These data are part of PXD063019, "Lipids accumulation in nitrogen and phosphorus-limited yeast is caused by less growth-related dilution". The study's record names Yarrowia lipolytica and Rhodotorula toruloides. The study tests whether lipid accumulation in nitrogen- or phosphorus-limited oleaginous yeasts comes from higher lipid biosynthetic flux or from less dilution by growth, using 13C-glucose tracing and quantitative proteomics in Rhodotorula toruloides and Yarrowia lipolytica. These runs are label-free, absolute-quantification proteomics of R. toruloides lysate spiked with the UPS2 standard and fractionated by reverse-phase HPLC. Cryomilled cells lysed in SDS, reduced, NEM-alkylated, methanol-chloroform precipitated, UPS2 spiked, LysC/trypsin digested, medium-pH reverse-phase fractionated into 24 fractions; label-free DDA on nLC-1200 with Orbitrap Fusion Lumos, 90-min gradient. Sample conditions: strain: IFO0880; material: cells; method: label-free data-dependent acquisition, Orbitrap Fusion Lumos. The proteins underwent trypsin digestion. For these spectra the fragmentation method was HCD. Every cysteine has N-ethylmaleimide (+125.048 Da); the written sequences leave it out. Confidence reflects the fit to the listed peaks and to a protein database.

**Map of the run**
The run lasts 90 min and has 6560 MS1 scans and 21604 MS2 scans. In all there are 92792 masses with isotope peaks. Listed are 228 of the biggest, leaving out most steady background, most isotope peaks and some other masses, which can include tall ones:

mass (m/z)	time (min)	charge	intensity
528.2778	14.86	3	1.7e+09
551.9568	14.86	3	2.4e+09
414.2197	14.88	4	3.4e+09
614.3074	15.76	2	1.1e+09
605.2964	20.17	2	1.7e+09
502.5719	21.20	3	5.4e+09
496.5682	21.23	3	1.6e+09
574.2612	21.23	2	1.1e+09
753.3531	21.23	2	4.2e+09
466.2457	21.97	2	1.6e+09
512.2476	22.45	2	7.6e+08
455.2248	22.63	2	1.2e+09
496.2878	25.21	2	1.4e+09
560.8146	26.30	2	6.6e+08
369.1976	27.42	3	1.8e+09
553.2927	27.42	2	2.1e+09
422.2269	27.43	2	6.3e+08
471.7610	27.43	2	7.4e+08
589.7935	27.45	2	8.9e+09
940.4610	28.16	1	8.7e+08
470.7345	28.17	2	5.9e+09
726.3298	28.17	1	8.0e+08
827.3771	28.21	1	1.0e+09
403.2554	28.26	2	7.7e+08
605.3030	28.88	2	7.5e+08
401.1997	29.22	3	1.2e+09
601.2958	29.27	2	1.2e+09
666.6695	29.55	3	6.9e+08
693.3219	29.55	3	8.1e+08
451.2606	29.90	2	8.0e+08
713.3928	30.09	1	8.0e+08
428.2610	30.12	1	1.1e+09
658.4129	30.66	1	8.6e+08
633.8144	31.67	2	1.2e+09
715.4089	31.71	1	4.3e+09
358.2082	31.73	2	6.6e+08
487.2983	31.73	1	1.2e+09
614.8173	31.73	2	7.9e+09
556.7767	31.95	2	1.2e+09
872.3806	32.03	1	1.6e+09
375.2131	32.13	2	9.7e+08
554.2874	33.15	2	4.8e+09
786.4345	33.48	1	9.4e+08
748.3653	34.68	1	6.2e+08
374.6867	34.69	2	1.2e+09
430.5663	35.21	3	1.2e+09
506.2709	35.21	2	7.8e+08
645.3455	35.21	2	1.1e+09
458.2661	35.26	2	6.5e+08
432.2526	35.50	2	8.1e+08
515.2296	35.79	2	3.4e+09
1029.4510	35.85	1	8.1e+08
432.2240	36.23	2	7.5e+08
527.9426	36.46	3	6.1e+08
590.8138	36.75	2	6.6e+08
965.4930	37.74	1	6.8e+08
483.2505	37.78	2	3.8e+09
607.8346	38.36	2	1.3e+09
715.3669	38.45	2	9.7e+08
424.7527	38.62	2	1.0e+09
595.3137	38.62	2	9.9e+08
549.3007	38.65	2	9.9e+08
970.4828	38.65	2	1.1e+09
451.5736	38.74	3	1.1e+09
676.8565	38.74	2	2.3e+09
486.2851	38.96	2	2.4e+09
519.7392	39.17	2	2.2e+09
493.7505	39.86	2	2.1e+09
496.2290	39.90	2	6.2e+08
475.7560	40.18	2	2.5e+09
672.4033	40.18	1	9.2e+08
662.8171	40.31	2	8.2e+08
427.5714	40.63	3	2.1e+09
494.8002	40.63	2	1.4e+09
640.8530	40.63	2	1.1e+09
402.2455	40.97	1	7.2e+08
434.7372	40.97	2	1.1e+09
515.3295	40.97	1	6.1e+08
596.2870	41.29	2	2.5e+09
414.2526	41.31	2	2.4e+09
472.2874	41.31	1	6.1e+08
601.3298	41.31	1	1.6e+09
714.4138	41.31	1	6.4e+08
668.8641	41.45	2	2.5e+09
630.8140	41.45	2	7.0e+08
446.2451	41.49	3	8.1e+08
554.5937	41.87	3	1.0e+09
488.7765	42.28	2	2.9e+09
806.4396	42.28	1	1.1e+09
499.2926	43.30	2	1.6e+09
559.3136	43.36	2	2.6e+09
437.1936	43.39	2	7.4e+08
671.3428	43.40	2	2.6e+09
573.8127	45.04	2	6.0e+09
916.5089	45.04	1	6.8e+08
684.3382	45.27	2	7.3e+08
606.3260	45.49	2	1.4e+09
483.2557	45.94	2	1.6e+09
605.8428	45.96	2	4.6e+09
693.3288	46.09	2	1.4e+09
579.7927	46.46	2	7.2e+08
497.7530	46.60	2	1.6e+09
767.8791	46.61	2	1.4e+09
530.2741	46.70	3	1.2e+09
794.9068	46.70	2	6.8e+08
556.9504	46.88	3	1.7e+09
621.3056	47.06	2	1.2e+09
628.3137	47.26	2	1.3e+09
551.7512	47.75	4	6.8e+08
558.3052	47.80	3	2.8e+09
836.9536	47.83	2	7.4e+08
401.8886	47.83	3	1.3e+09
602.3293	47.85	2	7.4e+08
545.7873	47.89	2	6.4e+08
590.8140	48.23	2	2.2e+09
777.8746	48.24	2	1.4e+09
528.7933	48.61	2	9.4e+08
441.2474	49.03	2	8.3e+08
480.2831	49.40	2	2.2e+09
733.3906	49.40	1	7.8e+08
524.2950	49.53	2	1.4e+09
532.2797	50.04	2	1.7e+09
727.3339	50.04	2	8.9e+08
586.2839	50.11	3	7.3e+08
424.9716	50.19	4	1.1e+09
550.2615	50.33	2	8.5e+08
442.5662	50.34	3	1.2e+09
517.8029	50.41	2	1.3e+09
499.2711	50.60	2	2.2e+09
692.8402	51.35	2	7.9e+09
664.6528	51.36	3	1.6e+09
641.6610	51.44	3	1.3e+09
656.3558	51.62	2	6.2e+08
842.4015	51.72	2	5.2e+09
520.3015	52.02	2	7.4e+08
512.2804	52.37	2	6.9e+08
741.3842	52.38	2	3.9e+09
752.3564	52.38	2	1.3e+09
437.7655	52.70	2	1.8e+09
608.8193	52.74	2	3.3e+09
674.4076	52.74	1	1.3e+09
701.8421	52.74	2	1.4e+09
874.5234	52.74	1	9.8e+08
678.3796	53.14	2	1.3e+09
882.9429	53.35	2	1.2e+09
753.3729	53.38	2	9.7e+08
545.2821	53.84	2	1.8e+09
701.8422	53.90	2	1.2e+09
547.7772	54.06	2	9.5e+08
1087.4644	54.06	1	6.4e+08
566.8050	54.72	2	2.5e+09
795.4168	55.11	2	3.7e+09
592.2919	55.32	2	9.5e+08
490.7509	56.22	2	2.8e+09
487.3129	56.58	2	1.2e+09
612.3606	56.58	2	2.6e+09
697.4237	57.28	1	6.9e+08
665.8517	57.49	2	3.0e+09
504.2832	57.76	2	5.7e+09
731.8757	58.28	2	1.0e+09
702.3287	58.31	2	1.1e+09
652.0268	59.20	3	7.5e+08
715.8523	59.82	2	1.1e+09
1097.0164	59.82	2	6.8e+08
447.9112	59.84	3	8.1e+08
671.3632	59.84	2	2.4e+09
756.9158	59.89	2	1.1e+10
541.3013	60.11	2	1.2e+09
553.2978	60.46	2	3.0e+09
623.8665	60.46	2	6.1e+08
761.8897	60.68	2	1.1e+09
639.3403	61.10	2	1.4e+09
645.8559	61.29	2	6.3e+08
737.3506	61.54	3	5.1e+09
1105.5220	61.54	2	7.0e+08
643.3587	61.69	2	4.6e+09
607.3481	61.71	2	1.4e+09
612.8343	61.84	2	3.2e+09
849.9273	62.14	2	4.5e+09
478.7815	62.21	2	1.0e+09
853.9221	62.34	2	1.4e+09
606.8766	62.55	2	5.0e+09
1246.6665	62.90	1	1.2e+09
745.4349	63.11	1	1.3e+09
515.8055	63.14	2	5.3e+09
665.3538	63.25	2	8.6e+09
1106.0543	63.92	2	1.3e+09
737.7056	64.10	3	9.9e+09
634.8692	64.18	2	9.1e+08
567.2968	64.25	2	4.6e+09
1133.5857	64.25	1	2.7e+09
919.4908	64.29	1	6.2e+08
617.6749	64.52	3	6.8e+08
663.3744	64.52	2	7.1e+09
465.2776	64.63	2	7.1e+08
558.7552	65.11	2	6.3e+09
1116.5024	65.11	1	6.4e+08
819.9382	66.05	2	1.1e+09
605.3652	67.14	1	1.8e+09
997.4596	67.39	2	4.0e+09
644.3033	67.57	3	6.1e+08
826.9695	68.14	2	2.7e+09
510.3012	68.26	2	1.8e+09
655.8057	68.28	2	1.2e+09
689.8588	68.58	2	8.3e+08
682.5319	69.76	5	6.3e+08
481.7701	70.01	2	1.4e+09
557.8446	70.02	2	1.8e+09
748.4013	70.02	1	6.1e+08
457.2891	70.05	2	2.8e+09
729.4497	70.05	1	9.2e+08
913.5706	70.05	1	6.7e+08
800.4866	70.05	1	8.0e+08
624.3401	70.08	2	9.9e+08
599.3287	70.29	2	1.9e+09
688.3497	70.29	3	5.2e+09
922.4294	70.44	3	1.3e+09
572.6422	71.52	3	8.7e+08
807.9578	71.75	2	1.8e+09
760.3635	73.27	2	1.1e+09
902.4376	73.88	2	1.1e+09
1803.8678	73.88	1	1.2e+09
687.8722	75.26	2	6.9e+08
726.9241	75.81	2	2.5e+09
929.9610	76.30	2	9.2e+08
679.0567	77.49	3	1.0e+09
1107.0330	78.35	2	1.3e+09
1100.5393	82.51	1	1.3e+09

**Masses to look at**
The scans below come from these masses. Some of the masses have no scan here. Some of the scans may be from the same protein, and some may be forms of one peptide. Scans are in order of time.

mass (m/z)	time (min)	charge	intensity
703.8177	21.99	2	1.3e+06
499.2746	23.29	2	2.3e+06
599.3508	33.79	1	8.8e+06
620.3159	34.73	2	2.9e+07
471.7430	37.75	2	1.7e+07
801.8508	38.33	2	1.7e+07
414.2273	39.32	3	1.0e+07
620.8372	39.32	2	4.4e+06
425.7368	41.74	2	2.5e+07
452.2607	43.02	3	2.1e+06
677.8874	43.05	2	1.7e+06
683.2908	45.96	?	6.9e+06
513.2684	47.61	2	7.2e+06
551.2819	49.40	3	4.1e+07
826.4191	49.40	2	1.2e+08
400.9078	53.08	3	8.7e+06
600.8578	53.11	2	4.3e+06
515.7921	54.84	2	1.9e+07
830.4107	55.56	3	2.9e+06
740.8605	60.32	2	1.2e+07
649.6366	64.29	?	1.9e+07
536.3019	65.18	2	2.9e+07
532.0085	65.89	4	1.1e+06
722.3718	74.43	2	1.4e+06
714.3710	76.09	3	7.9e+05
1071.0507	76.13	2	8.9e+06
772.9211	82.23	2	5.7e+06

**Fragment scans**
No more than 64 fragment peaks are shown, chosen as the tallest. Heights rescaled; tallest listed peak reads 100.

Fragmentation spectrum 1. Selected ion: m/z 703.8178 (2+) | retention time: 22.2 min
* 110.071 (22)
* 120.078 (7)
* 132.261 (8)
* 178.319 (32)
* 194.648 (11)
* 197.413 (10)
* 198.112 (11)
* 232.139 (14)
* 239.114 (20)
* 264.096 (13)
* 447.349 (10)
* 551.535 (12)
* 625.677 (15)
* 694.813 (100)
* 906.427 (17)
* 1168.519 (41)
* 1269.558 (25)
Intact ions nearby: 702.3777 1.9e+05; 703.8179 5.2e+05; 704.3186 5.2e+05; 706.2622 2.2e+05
Peptide call: HTFDSAVQSSDGR (probable)
Fragment assignments: {"110.071": "Imm-H", "120.078": "Imm-F", "232.139": "y2+", "239.114": "b2+", "694.813": "precursor-H2O++", "906.427": "y9+", "1168.519": "y11+", "1269.558": "y12+"}

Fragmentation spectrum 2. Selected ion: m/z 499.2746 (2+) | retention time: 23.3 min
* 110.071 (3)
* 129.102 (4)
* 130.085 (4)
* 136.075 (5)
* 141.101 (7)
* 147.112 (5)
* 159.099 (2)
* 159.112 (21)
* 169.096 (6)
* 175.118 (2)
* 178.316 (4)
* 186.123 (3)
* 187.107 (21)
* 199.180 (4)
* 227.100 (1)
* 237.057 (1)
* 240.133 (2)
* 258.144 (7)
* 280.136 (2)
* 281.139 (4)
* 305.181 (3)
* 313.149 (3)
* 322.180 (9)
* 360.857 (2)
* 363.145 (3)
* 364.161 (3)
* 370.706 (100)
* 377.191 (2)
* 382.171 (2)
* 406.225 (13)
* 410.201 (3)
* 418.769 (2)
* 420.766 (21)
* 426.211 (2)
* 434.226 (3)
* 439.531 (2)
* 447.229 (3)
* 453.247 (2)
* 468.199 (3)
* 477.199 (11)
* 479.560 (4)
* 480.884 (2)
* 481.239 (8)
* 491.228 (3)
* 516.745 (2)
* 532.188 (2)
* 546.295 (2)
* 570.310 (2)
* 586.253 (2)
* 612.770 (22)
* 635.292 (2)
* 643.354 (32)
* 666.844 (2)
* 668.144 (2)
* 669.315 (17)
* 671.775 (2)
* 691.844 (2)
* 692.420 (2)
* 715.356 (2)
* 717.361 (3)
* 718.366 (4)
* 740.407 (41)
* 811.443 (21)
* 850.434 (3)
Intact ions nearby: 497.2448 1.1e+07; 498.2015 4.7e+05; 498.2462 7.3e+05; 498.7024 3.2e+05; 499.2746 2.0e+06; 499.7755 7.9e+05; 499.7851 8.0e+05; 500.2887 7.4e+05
Peptide call: SVAPPVQGSR (confident)
Fragment assignments: {"159.112": "a2+", "169.096": "b2-H2O+", "175.118": "y1+", "187.107": "b2+", "240.133": "b3-H2O+", "258.144": "b3+", "322.180": "y6++", "370.706": "y7++", "406.225": "y8++", "447.229": "y4+", "546.295": "y5+", "643.354": "y6+", "740.407": "y7+", "811.443": "y8+"}

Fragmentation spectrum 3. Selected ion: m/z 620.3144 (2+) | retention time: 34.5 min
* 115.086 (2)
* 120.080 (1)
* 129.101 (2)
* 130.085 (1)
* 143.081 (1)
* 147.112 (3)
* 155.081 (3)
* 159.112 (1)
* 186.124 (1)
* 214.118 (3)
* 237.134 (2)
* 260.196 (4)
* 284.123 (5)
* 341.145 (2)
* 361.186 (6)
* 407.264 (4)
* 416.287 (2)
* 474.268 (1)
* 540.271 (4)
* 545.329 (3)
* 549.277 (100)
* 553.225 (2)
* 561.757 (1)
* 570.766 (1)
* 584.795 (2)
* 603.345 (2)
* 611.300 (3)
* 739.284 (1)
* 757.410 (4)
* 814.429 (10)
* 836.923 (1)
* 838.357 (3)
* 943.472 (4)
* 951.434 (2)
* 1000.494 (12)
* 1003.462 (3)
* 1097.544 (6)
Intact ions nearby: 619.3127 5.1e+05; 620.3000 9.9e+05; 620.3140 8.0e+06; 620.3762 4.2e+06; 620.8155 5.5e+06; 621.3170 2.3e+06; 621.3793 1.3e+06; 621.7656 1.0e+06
Peptide call: AAPGEGPDEGVLK (confident)
Fragment assignments: {"115.086": "a2+", "129.101": "y1-H2O+", "130.085": "y1-NH3+", "143.081": "b2+", "147.112": "y1+", "155.081": "internal PG", "260.196": "y2+", "284.123": "internal PGE", "341.145": "internal PGEG", "416.287": "y4+", "540.271": "y11-H2O++", "545.329": "y5+", "549.277": "y11++", "553.225": "internal PGEGPD", "584.795": "y12++", "611.300": "internal PDEGVL", "757.410": "y7+", "814.429": "y8+", "943.472": "y9+", "1000.494": "y10+", "1097.544": "y11+"}

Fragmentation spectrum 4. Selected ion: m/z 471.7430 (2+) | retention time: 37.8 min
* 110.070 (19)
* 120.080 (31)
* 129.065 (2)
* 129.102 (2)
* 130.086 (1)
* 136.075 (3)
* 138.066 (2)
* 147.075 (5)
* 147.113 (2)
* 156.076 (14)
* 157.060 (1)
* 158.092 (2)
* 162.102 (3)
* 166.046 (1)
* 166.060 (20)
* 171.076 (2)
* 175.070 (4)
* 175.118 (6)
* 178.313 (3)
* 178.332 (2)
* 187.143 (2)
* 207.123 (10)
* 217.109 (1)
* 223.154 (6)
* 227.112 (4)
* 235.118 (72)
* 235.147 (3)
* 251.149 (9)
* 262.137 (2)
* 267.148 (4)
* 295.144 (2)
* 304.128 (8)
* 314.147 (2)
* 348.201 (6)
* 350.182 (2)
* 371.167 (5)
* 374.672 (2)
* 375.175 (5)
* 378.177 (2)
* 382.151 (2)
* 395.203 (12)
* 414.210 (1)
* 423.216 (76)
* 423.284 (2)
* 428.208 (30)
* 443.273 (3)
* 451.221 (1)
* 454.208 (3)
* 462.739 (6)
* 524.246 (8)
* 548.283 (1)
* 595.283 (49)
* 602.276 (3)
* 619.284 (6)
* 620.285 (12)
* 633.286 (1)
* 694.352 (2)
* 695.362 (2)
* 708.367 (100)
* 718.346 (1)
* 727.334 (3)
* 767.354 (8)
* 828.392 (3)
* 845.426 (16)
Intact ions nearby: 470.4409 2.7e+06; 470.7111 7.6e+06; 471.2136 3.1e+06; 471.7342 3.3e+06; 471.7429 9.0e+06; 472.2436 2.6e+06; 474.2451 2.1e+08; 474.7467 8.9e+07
Peptide call: PHLAEGYR (confident)
Fragment assignments: {"110.070": "Imm-H", "136.075": "Imm-Y", "158.092": "y1-NH3+", "175.118": "y1+", "207.123": "a2+", "217.109": "b2-H2O+", "223.154": "internal HL-CO", "235.118": "b2+", "251.149": "internal HL", "348.201": "b3+", "378.177": "y3-NH3+", "395.203": "y3+", "414.210": "y7-H2O++", "423.216": "y7++", "462.739": "precursor-H2O++", "524.246": "y4+", "548.283": "b5+", "595.283": "y5+", "708.367": "y6+", "828.392": "y7-NH3+", "845.426": "y7+"}

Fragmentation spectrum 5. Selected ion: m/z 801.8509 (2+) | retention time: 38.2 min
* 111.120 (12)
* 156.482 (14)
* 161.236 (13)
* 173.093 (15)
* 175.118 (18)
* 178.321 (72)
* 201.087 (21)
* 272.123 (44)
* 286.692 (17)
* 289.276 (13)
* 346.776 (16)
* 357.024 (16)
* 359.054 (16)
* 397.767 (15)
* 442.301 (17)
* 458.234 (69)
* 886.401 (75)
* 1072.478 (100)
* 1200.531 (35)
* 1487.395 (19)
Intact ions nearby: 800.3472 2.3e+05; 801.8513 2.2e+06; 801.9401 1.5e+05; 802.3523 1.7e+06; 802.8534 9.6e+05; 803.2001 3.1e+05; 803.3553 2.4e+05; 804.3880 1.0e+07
Peptide call: AEAMQWGNEQPGER (confident)
Fragment assignments: {"173.093": "a2+", "175.118": "y1+", "201.087": "b2+", "272.123": "b3+", "458.234": "y4+", "886.401": "y8+", "1072.478": "y9+", "1200.531": "y10+"}

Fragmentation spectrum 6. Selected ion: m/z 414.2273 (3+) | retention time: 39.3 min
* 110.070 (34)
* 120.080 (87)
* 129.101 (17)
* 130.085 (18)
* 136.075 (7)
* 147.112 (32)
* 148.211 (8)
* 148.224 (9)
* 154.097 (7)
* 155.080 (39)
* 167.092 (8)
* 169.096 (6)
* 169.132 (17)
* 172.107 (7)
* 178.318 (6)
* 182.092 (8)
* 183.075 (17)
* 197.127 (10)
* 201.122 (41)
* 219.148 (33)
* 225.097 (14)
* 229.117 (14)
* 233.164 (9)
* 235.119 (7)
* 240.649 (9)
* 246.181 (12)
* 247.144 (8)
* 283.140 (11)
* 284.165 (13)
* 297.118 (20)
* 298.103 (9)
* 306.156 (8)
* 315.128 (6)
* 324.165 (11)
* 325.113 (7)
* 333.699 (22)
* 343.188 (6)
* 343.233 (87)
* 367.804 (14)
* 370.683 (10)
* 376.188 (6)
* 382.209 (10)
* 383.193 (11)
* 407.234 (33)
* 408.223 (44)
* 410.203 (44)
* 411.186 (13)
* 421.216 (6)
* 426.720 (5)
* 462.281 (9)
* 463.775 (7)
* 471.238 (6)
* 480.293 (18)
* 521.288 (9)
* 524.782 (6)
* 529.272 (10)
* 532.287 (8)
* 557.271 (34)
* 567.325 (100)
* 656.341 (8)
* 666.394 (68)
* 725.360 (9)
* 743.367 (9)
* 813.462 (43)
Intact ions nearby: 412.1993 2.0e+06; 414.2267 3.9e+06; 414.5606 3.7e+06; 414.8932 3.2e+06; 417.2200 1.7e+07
Peptide call: QADLFVSHPVK (confident)
Fragment assignments: {"110.070": "Imm-H", "120.080": "Imm-F", "129.101": "y1-H2O+", "130.085": "y1-NH3+", "147.112": "y1+", "169.132": "internal PV-CO", "172.107": "a2+", "182.092": "b2-H2O+", "183.075": "b2-NH3+", "197.127": "internal PV", "201.122": "internal DL-CO", "219.148": "internal FV-CO", "225.097": "internal SH", "229.117": "internal DL", "235.119": "internal HP", "240.649": "y4++", "246.181": "y2+", "247.144": "internal FV", "284.165": "y5++", "297.118": "b3-H2O+", "298.103": "b3-NH3+", "306.156": "internal VSH-H2O", "315.128": "b3+", "324.165": "internal VSH", "333.699": "y6++", "343.233": "y3+", "376.188": "internal DLF", "407.234": "y7++", "408.223": "precursor-H2O+++", "410.203": "b4-H2O+", "411.186": "b4-NH3+", "421.216": "internal VSHP", "462.281": "y4-H2O+", "463.775": "y8++", "480.293": "y4+", "521.288": "y9++", "557.271": "b5-H2O+", "567.325": "y5+", "656.341": "b6-H2O+", "666.394": "y6+", "743.367": "b7-H2O+", "813.462": "y7+"}

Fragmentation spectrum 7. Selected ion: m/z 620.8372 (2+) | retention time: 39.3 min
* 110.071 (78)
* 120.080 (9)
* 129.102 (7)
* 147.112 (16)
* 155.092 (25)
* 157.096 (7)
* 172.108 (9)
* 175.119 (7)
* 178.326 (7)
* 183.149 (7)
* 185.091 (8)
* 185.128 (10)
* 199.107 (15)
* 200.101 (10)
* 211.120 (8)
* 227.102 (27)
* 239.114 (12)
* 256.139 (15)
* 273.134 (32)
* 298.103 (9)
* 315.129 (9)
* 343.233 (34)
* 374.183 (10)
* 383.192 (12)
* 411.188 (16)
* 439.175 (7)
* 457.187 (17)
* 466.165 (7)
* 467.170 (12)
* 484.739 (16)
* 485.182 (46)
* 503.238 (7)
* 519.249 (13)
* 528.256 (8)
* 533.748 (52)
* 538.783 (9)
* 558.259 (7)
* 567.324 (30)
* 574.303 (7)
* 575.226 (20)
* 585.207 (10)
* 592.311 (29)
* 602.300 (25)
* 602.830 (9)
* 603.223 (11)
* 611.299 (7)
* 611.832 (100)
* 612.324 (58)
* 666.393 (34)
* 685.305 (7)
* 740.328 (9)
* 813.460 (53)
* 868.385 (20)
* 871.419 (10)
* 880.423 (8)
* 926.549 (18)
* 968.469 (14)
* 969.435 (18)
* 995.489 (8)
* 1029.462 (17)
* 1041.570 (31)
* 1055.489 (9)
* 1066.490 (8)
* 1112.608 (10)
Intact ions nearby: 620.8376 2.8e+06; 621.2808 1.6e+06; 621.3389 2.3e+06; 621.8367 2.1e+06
Same neutral mass as scan 6, in a different charge state and at about the same time. Shared peaks include that scan's b3+, y1+, y3+, y5+, y6+ and y7+.
Peptide call: QADLFVSHPVK (confident)
Fragment assignments: {"110.071": "Imm-H", "120.080": "Imm-F", "129.102": "y1-H2O+", "147.112": "y1+", "172.108": "a2+", "200.101": "b2+", "298.103": "b3-NH3+", "315.129": "b3+", "343.233": "y3+", "411.188": "b4-NH3+", "538.783": "b10-H2O++", "558.259": "b5-NH3+", "567.324": "y5+", "611.832": "precursor-H2O++", "612.324": "precursor-NH3++", "666.393": "y6+", "813.460": "y7+", "880.423": "b8-H2O+", "926.549": "y8+", "995.489": "b9+", "1041.570": "y9+", "1112.608": "y10+"}
Probable second peptide in the scan: SSPTGAFGEEMK/2 at m/z 620.78, with y6+ 740.328, y8+ 868.385, y9+ 969.435, y10+ 1066.490

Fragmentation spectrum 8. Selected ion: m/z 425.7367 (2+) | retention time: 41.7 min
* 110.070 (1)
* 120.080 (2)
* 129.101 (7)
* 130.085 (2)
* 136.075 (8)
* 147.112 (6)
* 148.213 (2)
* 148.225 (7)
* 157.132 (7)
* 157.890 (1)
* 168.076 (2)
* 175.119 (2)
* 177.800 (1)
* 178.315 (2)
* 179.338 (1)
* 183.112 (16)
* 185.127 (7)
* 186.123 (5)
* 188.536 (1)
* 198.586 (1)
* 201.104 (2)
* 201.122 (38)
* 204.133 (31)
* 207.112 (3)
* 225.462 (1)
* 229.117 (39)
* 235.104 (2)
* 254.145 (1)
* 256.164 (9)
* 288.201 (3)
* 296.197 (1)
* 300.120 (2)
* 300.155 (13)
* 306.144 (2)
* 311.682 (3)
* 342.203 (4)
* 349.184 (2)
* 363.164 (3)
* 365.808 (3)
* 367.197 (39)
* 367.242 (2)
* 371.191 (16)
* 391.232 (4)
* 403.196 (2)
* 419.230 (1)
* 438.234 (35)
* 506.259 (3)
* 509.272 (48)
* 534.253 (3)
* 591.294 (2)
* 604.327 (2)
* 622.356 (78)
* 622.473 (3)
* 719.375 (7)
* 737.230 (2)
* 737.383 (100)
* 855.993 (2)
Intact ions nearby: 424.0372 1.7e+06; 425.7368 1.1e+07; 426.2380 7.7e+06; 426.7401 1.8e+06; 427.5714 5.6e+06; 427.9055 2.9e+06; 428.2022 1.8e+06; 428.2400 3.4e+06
Peptide call: IDLAAYGK (confident)
Fragment assignments: {"129.101": "y1-H2O+", "130.085": "y1-NH3+", "136.075": "Imm-Y", "147.112": "y1+", "157.132": "internal LA-CO", "185.127": "internal LA", "186.123": "y2-H2O+", "201.122": "a2+", "204.133": "y2+", "229.117": "b2+", "256.164": "internal LAA", "300.155": "internal DLA", "306.144": "internal AAY", "311.682": "y6++", "342.203": "b3+", "363.164": "internal AAYG", "367.197": "y3+", "371.191": "internal DLAA", "419.230": "internal LAAY", "438.234": "y4+", "509.272": "y5+", "622.356": "y6+", "719.375": "y7-H2O+", "737.383": "y7+"}

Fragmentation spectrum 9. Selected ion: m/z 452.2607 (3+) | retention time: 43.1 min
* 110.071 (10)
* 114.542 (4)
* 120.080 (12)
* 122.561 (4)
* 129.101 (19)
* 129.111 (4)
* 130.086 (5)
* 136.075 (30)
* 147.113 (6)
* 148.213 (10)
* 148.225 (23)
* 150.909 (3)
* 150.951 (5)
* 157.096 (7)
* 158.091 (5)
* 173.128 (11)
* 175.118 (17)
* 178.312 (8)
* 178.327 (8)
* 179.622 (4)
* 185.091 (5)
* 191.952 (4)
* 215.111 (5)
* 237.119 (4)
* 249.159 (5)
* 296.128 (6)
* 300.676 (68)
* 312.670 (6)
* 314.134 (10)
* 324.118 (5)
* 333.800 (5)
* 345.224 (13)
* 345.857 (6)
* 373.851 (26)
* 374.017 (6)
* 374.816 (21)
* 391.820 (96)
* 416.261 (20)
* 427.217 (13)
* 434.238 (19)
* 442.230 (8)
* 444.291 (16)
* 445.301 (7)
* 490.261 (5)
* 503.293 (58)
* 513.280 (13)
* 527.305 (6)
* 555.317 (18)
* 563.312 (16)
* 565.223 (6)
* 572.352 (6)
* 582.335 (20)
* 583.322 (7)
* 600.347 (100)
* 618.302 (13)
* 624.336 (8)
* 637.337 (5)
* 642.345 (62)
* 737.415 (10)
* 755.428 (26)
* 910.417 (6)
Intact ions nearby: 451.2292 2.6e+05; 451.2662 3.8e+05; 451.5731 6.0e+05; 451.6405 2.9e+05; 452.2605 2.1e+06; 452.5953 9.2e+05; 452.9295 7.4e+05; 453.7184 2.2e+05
Peptide call: SLKPSELPSGIAR (probable)
Fragment assignments: {"157.096": "internal PS-CO", "158.091": "y1-NH3+", "173.128": "a2+", "175.118": "y1+", "185.091": "internal PS", "300.676": "y6++", "312.670": "b6-H2O++", "314.134": "internal PSE", "416.261": "y4+", "427.217": "internal PSEL", "442.230": "internal KPSE", "490.261": "b10-NH3++", "503.293": "y5+", "555.317": "b11++", "582.335": "y6-H2O+", "583.322": "y6-NH3+", "600.347": "y6+", "624.336": "b6-H2O+", "642.345": "b6+", "737.415": "b7-H2O+", "755.428": "b7+"}

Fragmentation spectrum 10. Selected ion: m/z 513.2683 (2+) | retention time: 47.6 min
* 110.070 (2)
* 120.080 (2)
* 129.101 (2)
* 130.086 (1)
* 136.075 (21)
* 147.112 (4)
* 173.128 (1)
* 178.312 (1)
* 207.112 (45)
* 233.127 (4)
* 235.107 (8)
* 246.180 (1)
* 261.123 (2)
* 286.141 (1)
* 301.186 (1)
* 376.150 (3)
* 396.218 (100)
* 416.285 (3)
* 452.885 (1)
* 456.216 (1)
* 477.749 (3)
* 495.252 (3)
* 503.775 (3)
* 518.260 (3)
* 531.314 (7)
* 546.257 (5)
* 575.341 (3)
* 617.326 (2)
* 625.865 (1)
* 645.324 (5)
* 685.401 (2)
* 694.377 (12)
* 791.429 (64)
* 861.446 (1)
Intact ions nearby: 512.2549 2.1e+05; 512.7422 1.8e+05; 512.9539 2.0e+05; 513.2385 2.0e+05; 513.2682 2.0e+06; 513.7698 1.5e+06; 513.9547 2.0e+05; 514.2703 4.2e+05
Peptide call: AYPYDGLVK (confident)
Fragment assignments: {"129.101": "y1-H2O+", "130.086": "y1-NH3+", "136.075": "Imm-Y", "147.112": "y1+", "207.112": "a2+", "233.127": "internal YP-CO", "235.107": "b2+", "246.180": "y2+", "261.123": "internal YP", "286.141": "internal DGL", "376.150": "internal PYD", "396.218": "y7++", "416.285": "y4+", "477.749": "y8++", "531.314": "y5+", "546.257": "internal PYDGL", "645.324": "internal PYDGLV", "694.377": "y6+", "791.429": "y7+"}

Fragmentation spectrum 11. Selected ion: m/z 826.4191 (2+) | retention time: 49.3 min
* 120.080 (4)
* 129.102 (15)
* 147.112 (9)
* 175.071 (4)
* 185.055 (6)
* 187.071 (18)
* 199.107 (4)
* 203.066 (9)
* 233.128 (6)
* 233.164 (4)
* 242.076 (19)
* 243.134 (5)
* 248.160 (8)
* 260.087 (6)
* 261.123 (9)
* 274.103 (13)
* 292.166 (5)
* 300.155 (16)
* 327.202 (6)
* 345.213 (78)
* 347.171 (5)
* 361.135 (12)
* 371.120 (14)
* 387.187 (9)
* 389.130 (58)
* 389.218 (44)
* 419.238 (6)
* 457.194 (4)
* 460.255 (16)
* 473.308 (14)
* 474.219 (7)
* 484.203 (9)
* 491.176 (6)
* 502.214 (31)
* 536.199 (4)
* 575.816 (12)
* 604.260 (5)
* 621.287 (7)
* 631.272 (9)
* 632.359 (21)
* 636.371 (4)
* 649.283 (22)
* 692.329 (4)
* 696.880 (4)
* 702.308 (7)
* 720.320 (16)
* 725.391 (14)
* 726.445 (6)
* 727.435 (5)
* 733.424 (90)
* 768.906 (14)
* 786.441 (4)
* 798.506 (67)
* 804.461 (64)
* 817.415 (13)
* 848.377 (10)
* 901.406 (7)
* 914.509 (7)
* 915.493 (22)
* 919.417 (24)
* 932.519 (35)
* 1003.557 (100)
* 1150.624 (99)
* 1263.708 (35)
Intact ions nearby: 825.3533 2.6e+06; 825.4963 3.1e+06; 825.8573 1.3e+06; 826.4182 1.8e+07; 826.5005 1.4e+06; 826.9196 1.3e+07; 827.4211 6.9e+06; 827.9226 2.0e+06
Peptide call: DSGELFAQAPYKPTK (confident)
Fragment assignments: {"120.080": "Imm-F", "129.102": "y1-H2O+", "147.112": "y1+", "175.071": "a2+", "185.055": "b2-H2O+", "187.071": "internal GE", "199.107": "internal PT", "203.066": "b2+", "233.128": "internal PY-CO", "242.076": "b3-H2O+", "243.134": "internal EL", "248.160": "y2+", "260.087": "b3+", "261.123": "internal PY", "274.103": "internal SGE", "292.166": "internal YK", "300.155": "internal GEL", "327.202": "y3-H2O+", "345.213": "y3+", "347.171": "internal FAQ", "361.135": "a4+", "371.120": "b4-H2O+", "387.187": "internal SGEL", "389.130": "b4+", "389.218": "internal PYK", "460.255": "internal LFAQ", "473.308": "y4+", "474.219": "a5+", "484.203": "b5-H2O+", "502.214": "b5+", "575.816": "y10++", "621.287": "a6+", "631.272": "b6-H2O+", "632.359": "y11++", "636.371": "y5+", "649.283": "b6+", "692.329": "a7+", "696.880": "y12++", "702.308": "b7-H2O+", "720.320": "b7+", "725.391": "y13++", "733.424": "y6+", "768.906": "y14++", "804.461": "y7+", "817.415": "precursor-H2O++", "848.377": "b8+", "901.406": "b9-H2O+", "914.509": "y8-H2O+", "915.493": "y8-NH3+", "919.417": "b9+", "932.519": "y8+", "1003.557": "y9+", "1150.624": "y10+", "1263.708": "y11+"}

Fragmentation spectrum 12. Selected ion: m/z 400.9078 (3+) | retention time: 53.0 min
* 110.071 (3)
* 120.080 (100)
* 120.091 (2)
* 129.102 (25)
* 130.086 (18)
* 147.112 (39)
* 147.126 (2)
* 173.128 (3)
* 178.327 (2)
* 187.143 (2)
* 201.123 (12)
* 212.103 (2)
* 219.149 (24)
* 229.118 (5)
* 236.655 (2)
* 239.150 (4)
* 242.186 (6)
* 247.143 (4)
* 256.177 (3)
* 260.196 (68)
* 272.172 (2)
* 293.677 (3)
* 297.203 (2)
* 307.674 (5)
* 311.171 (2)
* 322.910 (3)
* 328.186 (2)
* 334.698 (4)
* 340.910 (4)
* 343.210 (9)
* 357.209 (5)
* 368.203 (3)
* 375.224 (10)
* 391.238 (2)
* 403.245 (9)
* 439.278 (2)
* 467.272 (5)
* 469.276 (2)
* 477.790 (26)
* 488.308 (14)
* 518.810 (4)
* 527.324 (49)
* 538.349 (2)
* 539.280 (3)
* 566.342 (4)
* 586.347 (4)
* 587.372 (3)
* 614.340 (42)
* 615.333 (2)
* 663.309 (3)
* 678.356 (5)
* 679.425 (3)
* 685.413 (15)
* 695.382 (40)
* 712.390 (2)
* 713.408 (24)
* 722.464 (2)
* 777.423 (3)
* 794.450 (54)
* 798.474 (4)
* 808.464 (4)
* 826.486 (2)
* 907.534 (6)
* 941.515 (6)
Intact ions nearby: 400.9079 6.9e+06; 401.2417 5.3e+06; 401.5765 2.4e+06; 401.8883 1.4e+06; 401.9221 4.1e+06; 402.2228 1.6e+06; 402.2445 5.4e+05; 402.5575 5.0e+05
Peptide call: FVRPNVLDIK (confident)
Fragment assignments: {"120.080": "Imm-F", "129.102": "y1-H2O+", "130.086": "y1-NH3+", "147.112": "y1+", "201.123": "internal LD-CO", "212.103": "internal PN", "219.149": "a2+", "229.118": "internal LD", "242.186": "y2-H2O+", "247.143": "b2+", "256.177": "internal VR", "260.196": "y2+", "307.674": "b5++", "311.171": "internal PNV", "328.186": "internal VLD", "357.209": "b6++", "368.203": "internal RPN", "375.224": "y3+", "403.245": "b3+", "467.272": "internal VRPN", "469.276": "y8-NH3++", "477.790": "y8++", "488.308": "y4+", "527.324": "y9++", "539.280": "internal PNVLD", "586.347": "a5+", "587.372": "y5+", "614.340": "b5+", "685.413": "a6+", "713.408": "b6+", "798.474": "y7+", "826.486": "b7+", "941.515": "b8+"}

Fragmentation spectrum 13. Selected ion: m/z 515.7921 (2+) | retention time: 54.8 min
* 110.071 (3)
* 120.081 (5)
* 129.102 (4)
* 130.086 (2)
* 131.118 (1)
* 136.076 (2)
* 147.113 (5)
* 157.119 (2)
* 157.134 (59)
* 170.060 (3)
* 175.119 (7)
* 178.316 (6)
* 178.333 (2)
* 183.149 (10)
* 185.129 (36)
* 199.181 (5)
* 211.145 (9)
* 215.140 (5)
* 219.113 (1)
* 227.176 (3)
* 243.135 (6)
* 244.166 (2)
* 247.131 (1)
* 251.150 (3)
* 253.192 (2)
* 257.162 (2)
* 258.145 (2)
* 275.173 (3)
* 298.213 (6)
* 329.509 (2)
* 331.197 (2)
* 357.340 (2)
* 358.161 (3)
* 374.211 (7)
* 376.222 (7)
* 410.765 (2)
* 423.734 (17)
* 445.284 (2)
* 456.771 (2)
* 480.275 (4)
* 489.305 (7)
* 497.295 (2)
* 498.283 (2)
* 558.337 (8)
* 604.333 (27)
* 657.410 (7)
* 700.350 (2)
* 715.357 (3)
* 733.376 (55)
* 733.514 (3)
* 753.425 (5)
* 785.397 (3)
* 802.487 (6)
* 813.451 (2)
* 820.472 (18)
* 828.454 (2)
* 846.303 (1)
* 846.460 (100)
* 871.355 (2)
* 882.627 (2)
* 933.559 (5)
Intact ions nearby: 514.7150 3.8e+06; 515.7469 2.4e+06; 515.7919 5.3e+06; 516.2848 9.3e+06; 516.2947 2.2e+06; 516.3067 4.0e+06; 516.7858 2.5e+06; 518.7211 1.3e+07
Peptide call: ALLEDLTQK (confident)
Fragment assignments: {"129.102": "y1-H2O+", "130.086": "y1-NH3+", "147.113": "y1+", "157.134": "a2+", "185.129": "b2+", "199.181": "internal LL-CO", "215.140": "internal LT", "227.176": "internal LL", "243.135": "internal LE", "257.162": "y2-H2O+", "258.145": "y2-NH3+", "275.173": "y2+", "298.213": "b3+", "358.161": "internal LED", "376.222": "y3+", "423.734": "y7++", "480.275": "y8++", "489.305": "y4+", "604.333": "y5+", "733.376": "y6+", "828.454": "y7-H2O+", "846.460": "y7+"}

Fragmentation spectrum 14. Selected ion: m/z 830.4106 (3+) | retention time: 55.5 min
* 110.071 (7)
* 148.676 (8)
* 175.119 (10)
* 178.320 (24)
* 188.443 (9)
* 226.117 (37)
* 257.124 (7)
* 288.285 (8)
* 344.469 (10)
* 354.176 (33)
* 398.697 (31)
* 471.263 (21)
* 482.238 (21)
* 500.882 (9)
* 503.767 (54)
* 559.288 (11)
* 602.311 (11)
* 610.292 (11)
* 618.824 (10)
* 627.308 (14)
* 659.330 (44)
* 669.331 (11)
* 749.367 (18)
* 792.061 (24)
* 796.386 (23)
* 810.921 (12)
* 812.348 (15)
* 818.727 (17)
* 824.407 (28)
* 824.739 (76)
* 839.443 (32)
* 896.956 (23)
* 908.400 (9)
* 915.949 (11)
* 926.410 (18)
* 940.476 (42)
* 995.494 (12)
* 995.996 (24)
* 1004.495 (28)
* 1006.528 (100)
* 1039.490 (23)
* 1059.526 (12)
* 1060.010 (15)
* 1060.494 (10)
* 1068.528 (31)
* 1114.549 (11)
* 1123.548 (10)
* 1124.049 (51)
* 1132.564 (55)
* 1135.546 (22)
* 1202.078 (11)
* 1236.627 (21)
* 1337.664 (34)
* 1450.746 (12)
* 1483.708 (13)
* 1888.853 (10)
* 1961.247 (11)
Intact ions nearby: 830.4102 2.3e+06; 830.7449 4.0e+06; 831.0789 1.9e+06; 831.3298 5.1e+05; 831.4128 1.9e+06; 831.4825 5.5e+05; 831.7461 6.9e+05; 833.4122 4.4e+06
Peptide call: PQQQQSDGGLLTTEPLHGMPAQR (confident)
Fragment assignments: {"110.071": "Imm-H", "175.119": "y1+", "226.117": "b2+", "257.124": "internal QQ", "354.176": "b3+", "398.697": "y7++", "471.263": "y4+", "482.238": "b4+", "503.767": "y9++", "559.288": "y10-H2O++", "602.311": "y5+", "610.292": "b5+", "618.824": "y11++", "659.330": "y6+", "669.331": "y12++", "796.386": "y7+", "810.921": "y15++", "812.348": "b7+", "824.407": "precursor-H2O+++", "824.739": "precursor-NH3+++", "839.443": "y16++", "896.956": "y17++", "908.400": "b9-H2O+", "915.949": "b17++", "926.410": "b9+", "940.476": "y18++", "995.494": "y19-H2O++", "995.996": "y19-NH3++", "1004.495": "y19++", "1006.528": "y9+", "1039.490": "b10+", "1059.526": "y20-H2O++", "1060.010": "y20-NH3++", "1068.528": "y20++", "1123.548": "y21-H2O++", "1124.049": "y21-NH3++", "1132.564": "y21++", "1135.546": "y10+", "1236.627": "y11+", "1337.664": "y12+", "1450.746": "y13+", "1483.708": "b14+"}

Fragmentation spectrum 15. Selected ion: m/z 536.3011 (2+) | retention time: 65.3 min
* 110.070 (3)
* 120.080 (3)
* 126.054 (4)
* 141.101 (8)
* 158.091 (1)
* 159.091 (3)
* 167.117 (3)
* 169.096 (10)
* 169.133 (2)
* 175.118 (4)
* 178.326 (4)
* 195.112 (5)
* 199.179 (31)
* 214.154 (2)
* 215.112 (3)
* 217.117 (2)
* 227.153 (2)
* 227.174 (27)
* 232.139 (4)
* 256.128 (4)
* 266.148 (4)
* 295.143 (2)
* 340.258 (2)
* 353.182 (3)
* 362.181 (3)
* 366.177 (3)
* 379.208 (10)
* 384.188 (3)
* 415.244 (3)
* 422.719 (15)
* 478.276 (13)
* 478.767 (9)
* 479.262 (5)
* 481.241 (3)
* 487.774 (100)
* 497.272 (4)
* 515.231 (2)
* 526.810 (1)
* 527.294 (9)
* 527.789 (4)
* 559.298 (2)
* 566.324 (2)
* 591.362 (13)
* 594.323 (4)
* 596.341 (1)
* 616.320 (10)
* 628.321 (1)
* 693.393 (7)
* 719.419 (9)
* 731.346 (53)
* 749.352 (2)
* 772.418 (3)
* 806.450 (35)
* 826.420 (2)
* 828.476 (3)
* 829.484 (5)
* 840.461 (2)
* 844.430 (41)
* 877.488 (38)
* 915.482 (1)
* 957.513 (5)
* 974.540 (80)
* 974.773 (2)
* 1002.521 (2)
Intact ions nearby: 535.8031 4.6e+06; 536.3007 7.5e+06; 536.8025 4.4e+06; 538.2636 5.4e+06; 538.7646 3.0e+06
Peptide call: no confident match

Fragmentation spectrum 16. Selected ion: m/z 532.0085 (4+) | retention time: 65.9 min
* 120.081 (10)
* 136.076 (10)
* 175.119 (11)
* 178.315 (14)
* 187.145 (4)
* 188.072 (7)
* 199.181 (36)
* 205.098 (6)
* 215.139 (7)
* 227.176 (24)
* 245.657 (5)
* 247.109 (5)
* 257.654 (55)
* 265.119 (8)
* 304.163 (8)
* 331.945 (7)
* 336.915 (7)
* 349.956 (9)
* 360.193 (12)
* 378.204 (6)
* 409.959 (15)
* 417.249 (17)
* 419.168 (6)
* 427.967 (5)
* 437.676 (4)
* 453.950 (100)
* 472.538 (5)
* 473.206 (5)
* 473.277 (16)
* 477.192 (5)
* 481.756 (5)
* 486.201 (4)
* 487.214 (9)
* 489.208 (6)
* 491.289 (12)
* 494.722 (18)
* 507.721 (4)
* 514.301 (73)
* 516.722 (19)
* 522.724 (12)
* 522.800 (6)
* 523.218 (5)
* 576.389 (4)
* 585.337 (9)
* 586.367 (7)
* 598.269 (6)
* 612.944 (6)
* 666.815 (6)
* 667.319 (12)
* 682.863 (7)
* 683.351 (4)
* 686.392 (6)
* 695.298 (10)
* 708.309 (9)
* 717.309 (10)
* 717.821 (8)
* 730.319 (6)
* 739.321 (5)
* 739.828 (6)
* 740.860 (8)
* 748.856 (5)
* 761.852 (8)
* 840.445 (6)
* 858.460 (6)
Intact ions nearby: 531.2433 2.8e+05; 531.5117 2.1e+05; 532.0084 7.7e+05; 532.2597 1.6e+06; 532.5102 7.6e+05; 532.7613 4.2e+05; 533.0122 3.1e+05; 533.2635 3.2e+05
Peptide call: not identified

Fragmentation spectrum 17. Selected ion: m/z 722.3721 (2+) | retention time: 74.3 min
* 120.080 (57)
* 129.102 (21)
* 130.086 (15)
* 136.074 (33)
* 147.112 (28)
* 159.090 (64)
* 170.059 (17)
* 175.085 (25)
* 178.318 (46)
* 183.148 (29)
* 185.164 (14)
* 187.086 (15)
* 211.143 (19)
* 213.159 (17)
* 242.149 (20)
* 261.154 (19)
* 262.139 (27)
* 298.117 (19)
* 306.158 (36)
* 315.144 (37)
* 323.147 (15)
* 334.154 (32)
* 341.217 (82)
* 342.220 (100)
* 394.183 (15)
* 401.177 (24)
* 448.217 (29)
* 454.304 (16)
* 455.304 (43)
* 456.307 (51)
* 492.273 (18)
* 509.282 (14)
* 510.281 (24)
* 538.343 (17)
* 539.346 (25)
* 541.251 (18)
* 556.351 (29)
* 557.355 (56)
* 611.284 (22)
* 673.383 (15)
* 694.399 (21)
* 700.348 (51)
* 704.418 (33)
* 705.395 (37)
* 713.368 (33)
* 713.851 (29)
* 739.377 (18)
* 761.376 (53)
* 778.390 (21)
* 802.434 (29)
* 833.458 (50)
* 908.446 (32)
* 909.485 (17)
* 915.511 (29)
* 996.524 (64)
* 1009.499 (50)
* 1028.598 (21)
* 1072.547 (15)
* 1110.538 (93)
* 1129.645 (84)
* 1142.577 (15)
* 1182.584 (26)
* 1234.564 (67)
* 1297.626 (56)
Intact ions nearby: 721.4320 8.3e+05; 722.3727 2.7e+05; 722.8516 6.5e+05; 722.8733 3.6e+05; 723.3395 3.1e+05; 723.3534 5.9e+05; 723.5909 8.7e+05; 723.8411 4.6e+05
Peptide call: (pyro)-QLRNPLQYWDK (confident)
Fragment assignments: {"129.102": "y1-H2O+", "130.086": "y1-NH3+", "136.074": "Imm-Y", "147.112": "y1+", "159.090": "Imm-W", "262.139": "y2+", "448.217": "y3+", "611.284": "y4+", "705.395": "b6+", "713.368": "precursor-H2O++", "713.851": "precursor-NH3++", "833.458": "b7+", "996.524": "b8+", "1182.584": "b9+", "1297.626": "b10+"}

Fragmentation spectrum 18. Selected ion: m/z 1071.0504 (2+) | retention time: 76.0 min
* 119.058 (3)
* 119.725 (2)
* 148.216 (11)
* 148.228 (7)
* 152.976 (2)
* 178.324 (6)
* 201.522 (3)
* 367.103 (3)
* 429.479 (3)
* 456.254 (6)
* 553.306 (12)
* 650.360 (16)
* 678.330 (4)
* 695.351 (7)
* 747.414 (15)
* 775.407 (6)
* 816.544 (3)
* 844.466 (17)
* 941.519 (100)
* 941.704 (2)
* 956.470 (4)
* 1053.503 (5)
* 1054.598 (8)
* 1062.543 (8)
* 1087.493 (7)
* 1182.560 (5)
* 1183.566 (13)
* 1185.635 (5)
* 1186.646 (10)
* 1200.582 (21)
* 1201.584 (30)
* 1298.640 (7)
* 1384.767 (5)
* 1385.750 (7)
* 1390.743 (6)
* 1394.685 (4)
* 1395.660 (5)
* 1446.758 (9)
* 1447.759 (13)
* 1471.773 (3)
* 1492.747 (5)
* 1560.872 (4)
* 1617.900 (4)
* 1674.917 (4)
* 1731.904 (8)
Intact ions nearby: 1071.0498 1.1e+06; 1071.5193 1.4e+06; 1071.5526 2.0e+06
Peptide call: PANGAGGGLGGFMLPPPPPPPSR (probable)
Fragment assignments: {"456.254": "y4+", "553.306": "y5+", "650.360": "y6+", "678.330": "b9-NH3+", "695.351": "b9+", "747.414": "y7+", "844.466": "y8+", "941.519": "y9+", "956.470": "b12+", "1054.598": "y10+", "1062.543": "precursor-NH3++", "1087.493": "b13+", "1182.560": "b14-H2O+", "1183.566": "b14-NH3+", "1185.635": "y11+", "1200.582": "b14+", "1201.584": "b14+ isotope", "1394.685": "b16+", "1446.758": "y14+", "1447.759": "y14+ isotope"}

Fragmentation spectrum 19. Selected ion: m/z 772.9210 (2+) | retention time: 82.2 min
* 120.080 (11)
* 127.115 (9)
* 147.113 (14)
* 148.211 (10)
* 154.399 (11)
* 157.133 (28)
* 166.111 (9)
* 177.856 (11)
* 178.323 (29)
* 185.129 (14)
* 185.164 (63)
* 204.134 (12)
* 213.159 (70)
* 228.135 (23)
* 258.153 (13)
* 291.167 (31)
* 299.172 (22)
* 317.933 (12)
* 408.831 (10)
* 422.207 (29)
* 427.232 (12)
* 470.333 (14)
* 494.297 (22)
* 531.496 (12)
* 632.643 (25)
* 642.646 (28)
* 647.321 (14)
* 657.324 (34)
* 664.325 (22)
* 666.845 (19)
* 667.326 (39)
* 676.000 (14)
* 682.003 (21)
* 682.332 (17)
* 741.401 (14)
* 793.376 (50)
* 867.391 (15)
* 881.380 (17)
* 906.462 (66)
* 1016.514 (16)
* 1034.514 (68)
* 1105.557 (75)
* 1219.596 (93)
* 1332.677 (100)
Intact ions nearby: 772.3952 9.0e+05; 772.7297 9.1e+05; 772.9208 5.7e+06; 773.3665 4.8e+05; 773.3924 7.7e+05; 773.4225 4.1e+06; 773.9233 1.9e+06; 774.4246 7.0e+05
Peptide call: LVLNAQLEEIMSGK (confident)
Fragment assignments: {"147.113": "y1+", "185.164": "a2+", "204.134": "y2+", "213.159": "b2+", "228.135": "internal LN", "291.167": "y3+", "299.172": "internal LNA", "422.207": "y4+", "427.232": "internal LNAQ", "494.297": "b5-NH3+", "664.325": "y6+", "666.845": "y12++", "793.376": "y7+", "906.462": "y8+", "1016.514": "y9-H2O+", "1034.514": "y9+", "1105.557": "y10+", "1219.596": "y11+", "1332.677": "y12+"}

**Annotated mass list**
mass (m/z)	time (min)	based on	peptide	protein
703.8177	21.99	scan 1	HTFDSAVQSSDGR	BY PROTMAP: gi|647398085|emb|CDR41712.1| RHTO0S06e04676g1_1 [Rhodosporidium toruloides] (A0A0K3CBY4)
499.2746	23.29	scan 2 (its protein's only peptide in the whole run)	SVAPPVQGSR	Peroxisomal ATPase PEX1 (A0A0K3CP52) (rests on one peptide)
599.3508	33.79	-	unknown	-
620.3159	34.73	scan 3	AAPGEGPDEGVLK	Kinase (A0A0K3CC57)
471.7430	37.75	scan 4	PHLAEGYR	BY PROTMAP: gi|647398085|emb|CDR41712.1| RHTO0S06e04676g1_1 [Rhodosporidium toruloides] (A0A0K3CBY4)
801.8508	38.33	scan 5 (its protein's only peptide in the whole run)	AEAMQWGNEQPGER	DUF500-domain containing protein (A0A2S9ZWD1) (rests on one peptide)
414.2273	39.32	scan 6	QADLFVSHPVK	BY PROTMAP: gi|647398085|emb|CDR41712.1| RHTO0S06e04676g1_1 [Rhodosporidium toruloides] (A0A0K3CBY4)
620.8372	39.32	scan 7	QADLFVSHPVK	BY PROTMAP: gi|647398085|emb|CDR41712.1| RHTO0S06e04676g1_1 [Rhodosporidium toruloides] (A0A0K3CBY4)
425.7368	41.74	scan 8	IDLAAYGK	Proteophosphoglycan ppg4 (A0A2T0AFB4)
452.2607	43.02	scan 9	SLKPSELPSGIAR	Kinase (A0A0K3CC57)
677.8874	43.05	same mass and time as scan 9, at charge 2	SLKPSELPSGIAR	Kinase (A0A0K3CC57)
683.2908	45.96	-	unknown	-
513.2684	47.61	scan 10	AYPYDGLVK	BY PROTMAP: gi|472588555|gb|EMS26027.1| NADH dehydrogenase (Ubiquinone) 1 beta subcomplex 8 [Rhodosporidium toruloides NP11] gi|647396344|emb|CDR38440.1| RHTO0S03e09538g1_1 [Rhodosporidium toruloides] (A0A0K3C7I1)
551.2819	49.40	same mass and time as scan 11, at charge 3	DSGELFAQAPYKPTK	NECAP PHear domain-containing protein (A0A0K3C762)
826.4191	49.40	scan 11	DSGELFAQAPYKPTK	NECAP PHear domain-containing protein (A0A0K3C762)
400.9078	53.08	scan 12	FVRPNVLDIK	Kinase (A0A0K3CC57)
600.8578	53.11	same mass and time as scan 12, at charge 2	FVRPNVLDIK	Kinase (A0A0K3CC57)
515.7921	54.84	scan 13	ALLEDLTQK	Kinase (A0A0K3CC57)
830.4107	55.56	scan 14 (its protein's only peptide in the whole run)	PQQQQSDGGLLTTEPLHGMPAQR	BY PROTMAP: gi|472588557|gb|EMS26029.1| zinc finger, C2H2-type domain containing protein [Rhodosporidium toruloides NP11] gi|647396346|emb|CDR38444.1| RHTO0S03e09582g1_1 [Rhodosporidium toruloides] (A0A0K3C7Z4) (rests on one peptide)
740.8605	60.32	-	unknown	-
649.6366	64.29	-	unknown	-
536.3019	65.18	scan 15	unknown	-
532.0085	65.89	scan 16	unknown	-
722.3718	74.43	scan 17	(pyro)-QLRNPLQYWDK	BY PROTMAP: gi|472588555|gb|EMS26027.1| NADH dehydrogenase (Ubiquinone) 1 beta subcomplex 8 [Rhodosporidium toruloides NP11] gi|647396344|emb|CDR38440.1| RHTO0S03e09538g1_1 [Rhodosporidium toruloides] (A0A0K3C7I1)
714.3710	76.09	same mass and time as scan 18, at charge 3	PANGAGGGLGGFMLPPPPPPPSR	NECAP PHear domain-containing protein (A0A0K3C762)
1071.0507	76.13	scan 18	PANGAGGGLGGFMLPPPPPPPSR	NECAP PHear domain-containing protein (A0A0K3C762)
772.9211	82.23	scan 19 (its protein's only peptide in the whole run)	LVLNAQLEEIMSGK	HOOK protein-domain containing protein (A0A2T0A9Y9) (rests on one peptide)

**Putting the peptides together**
- Scans 1, 4, 6 and 7: 3 peptides of BY PROTMAP: gi|647398085|emb|CDR41712.1| RHTO0S06e04676g1_1 [Rhodosporidium toruloides] (FGENESH: predicted gene_3.367, A0A0K3CBY4). These scans cover residues 401-411, 451-463 and 485-492 of its 734 residues.
- Scans 3, 9, 12 and 13: 4 peptides of Kinase (FGENESH: predicted gene_3.447, A0A0K3CC57). These scans cover residues 99-108, 165-177, 318-330 and 337-345 of its 355 residues.
- Scans 10 and 17: 2 peptides of BY PROTMAP: gi|472588555|gb|EMS26027.1| NADH dehydrogenase (Ubiquinone) 1 beta subcomplex 8 [Rhodosporidium toruloides NP11] gi|647396344|emb|CDR38440.1| RHTO0S03e09538g1_1 [Rhodosporidium toruloides] (FGENESH: predicted gene_1.478, A0A0K3C7I1). These scans cover residues 62-72 and 135-143 of its 165 residues.
- Scans 11 and 18: 2 peptides of NECAP PHear domain-containing protein (FGENESH: predicted gene_1.136, A0A0K3C762). These scans cover residues 127-141 and 249-271 of its 455 residues.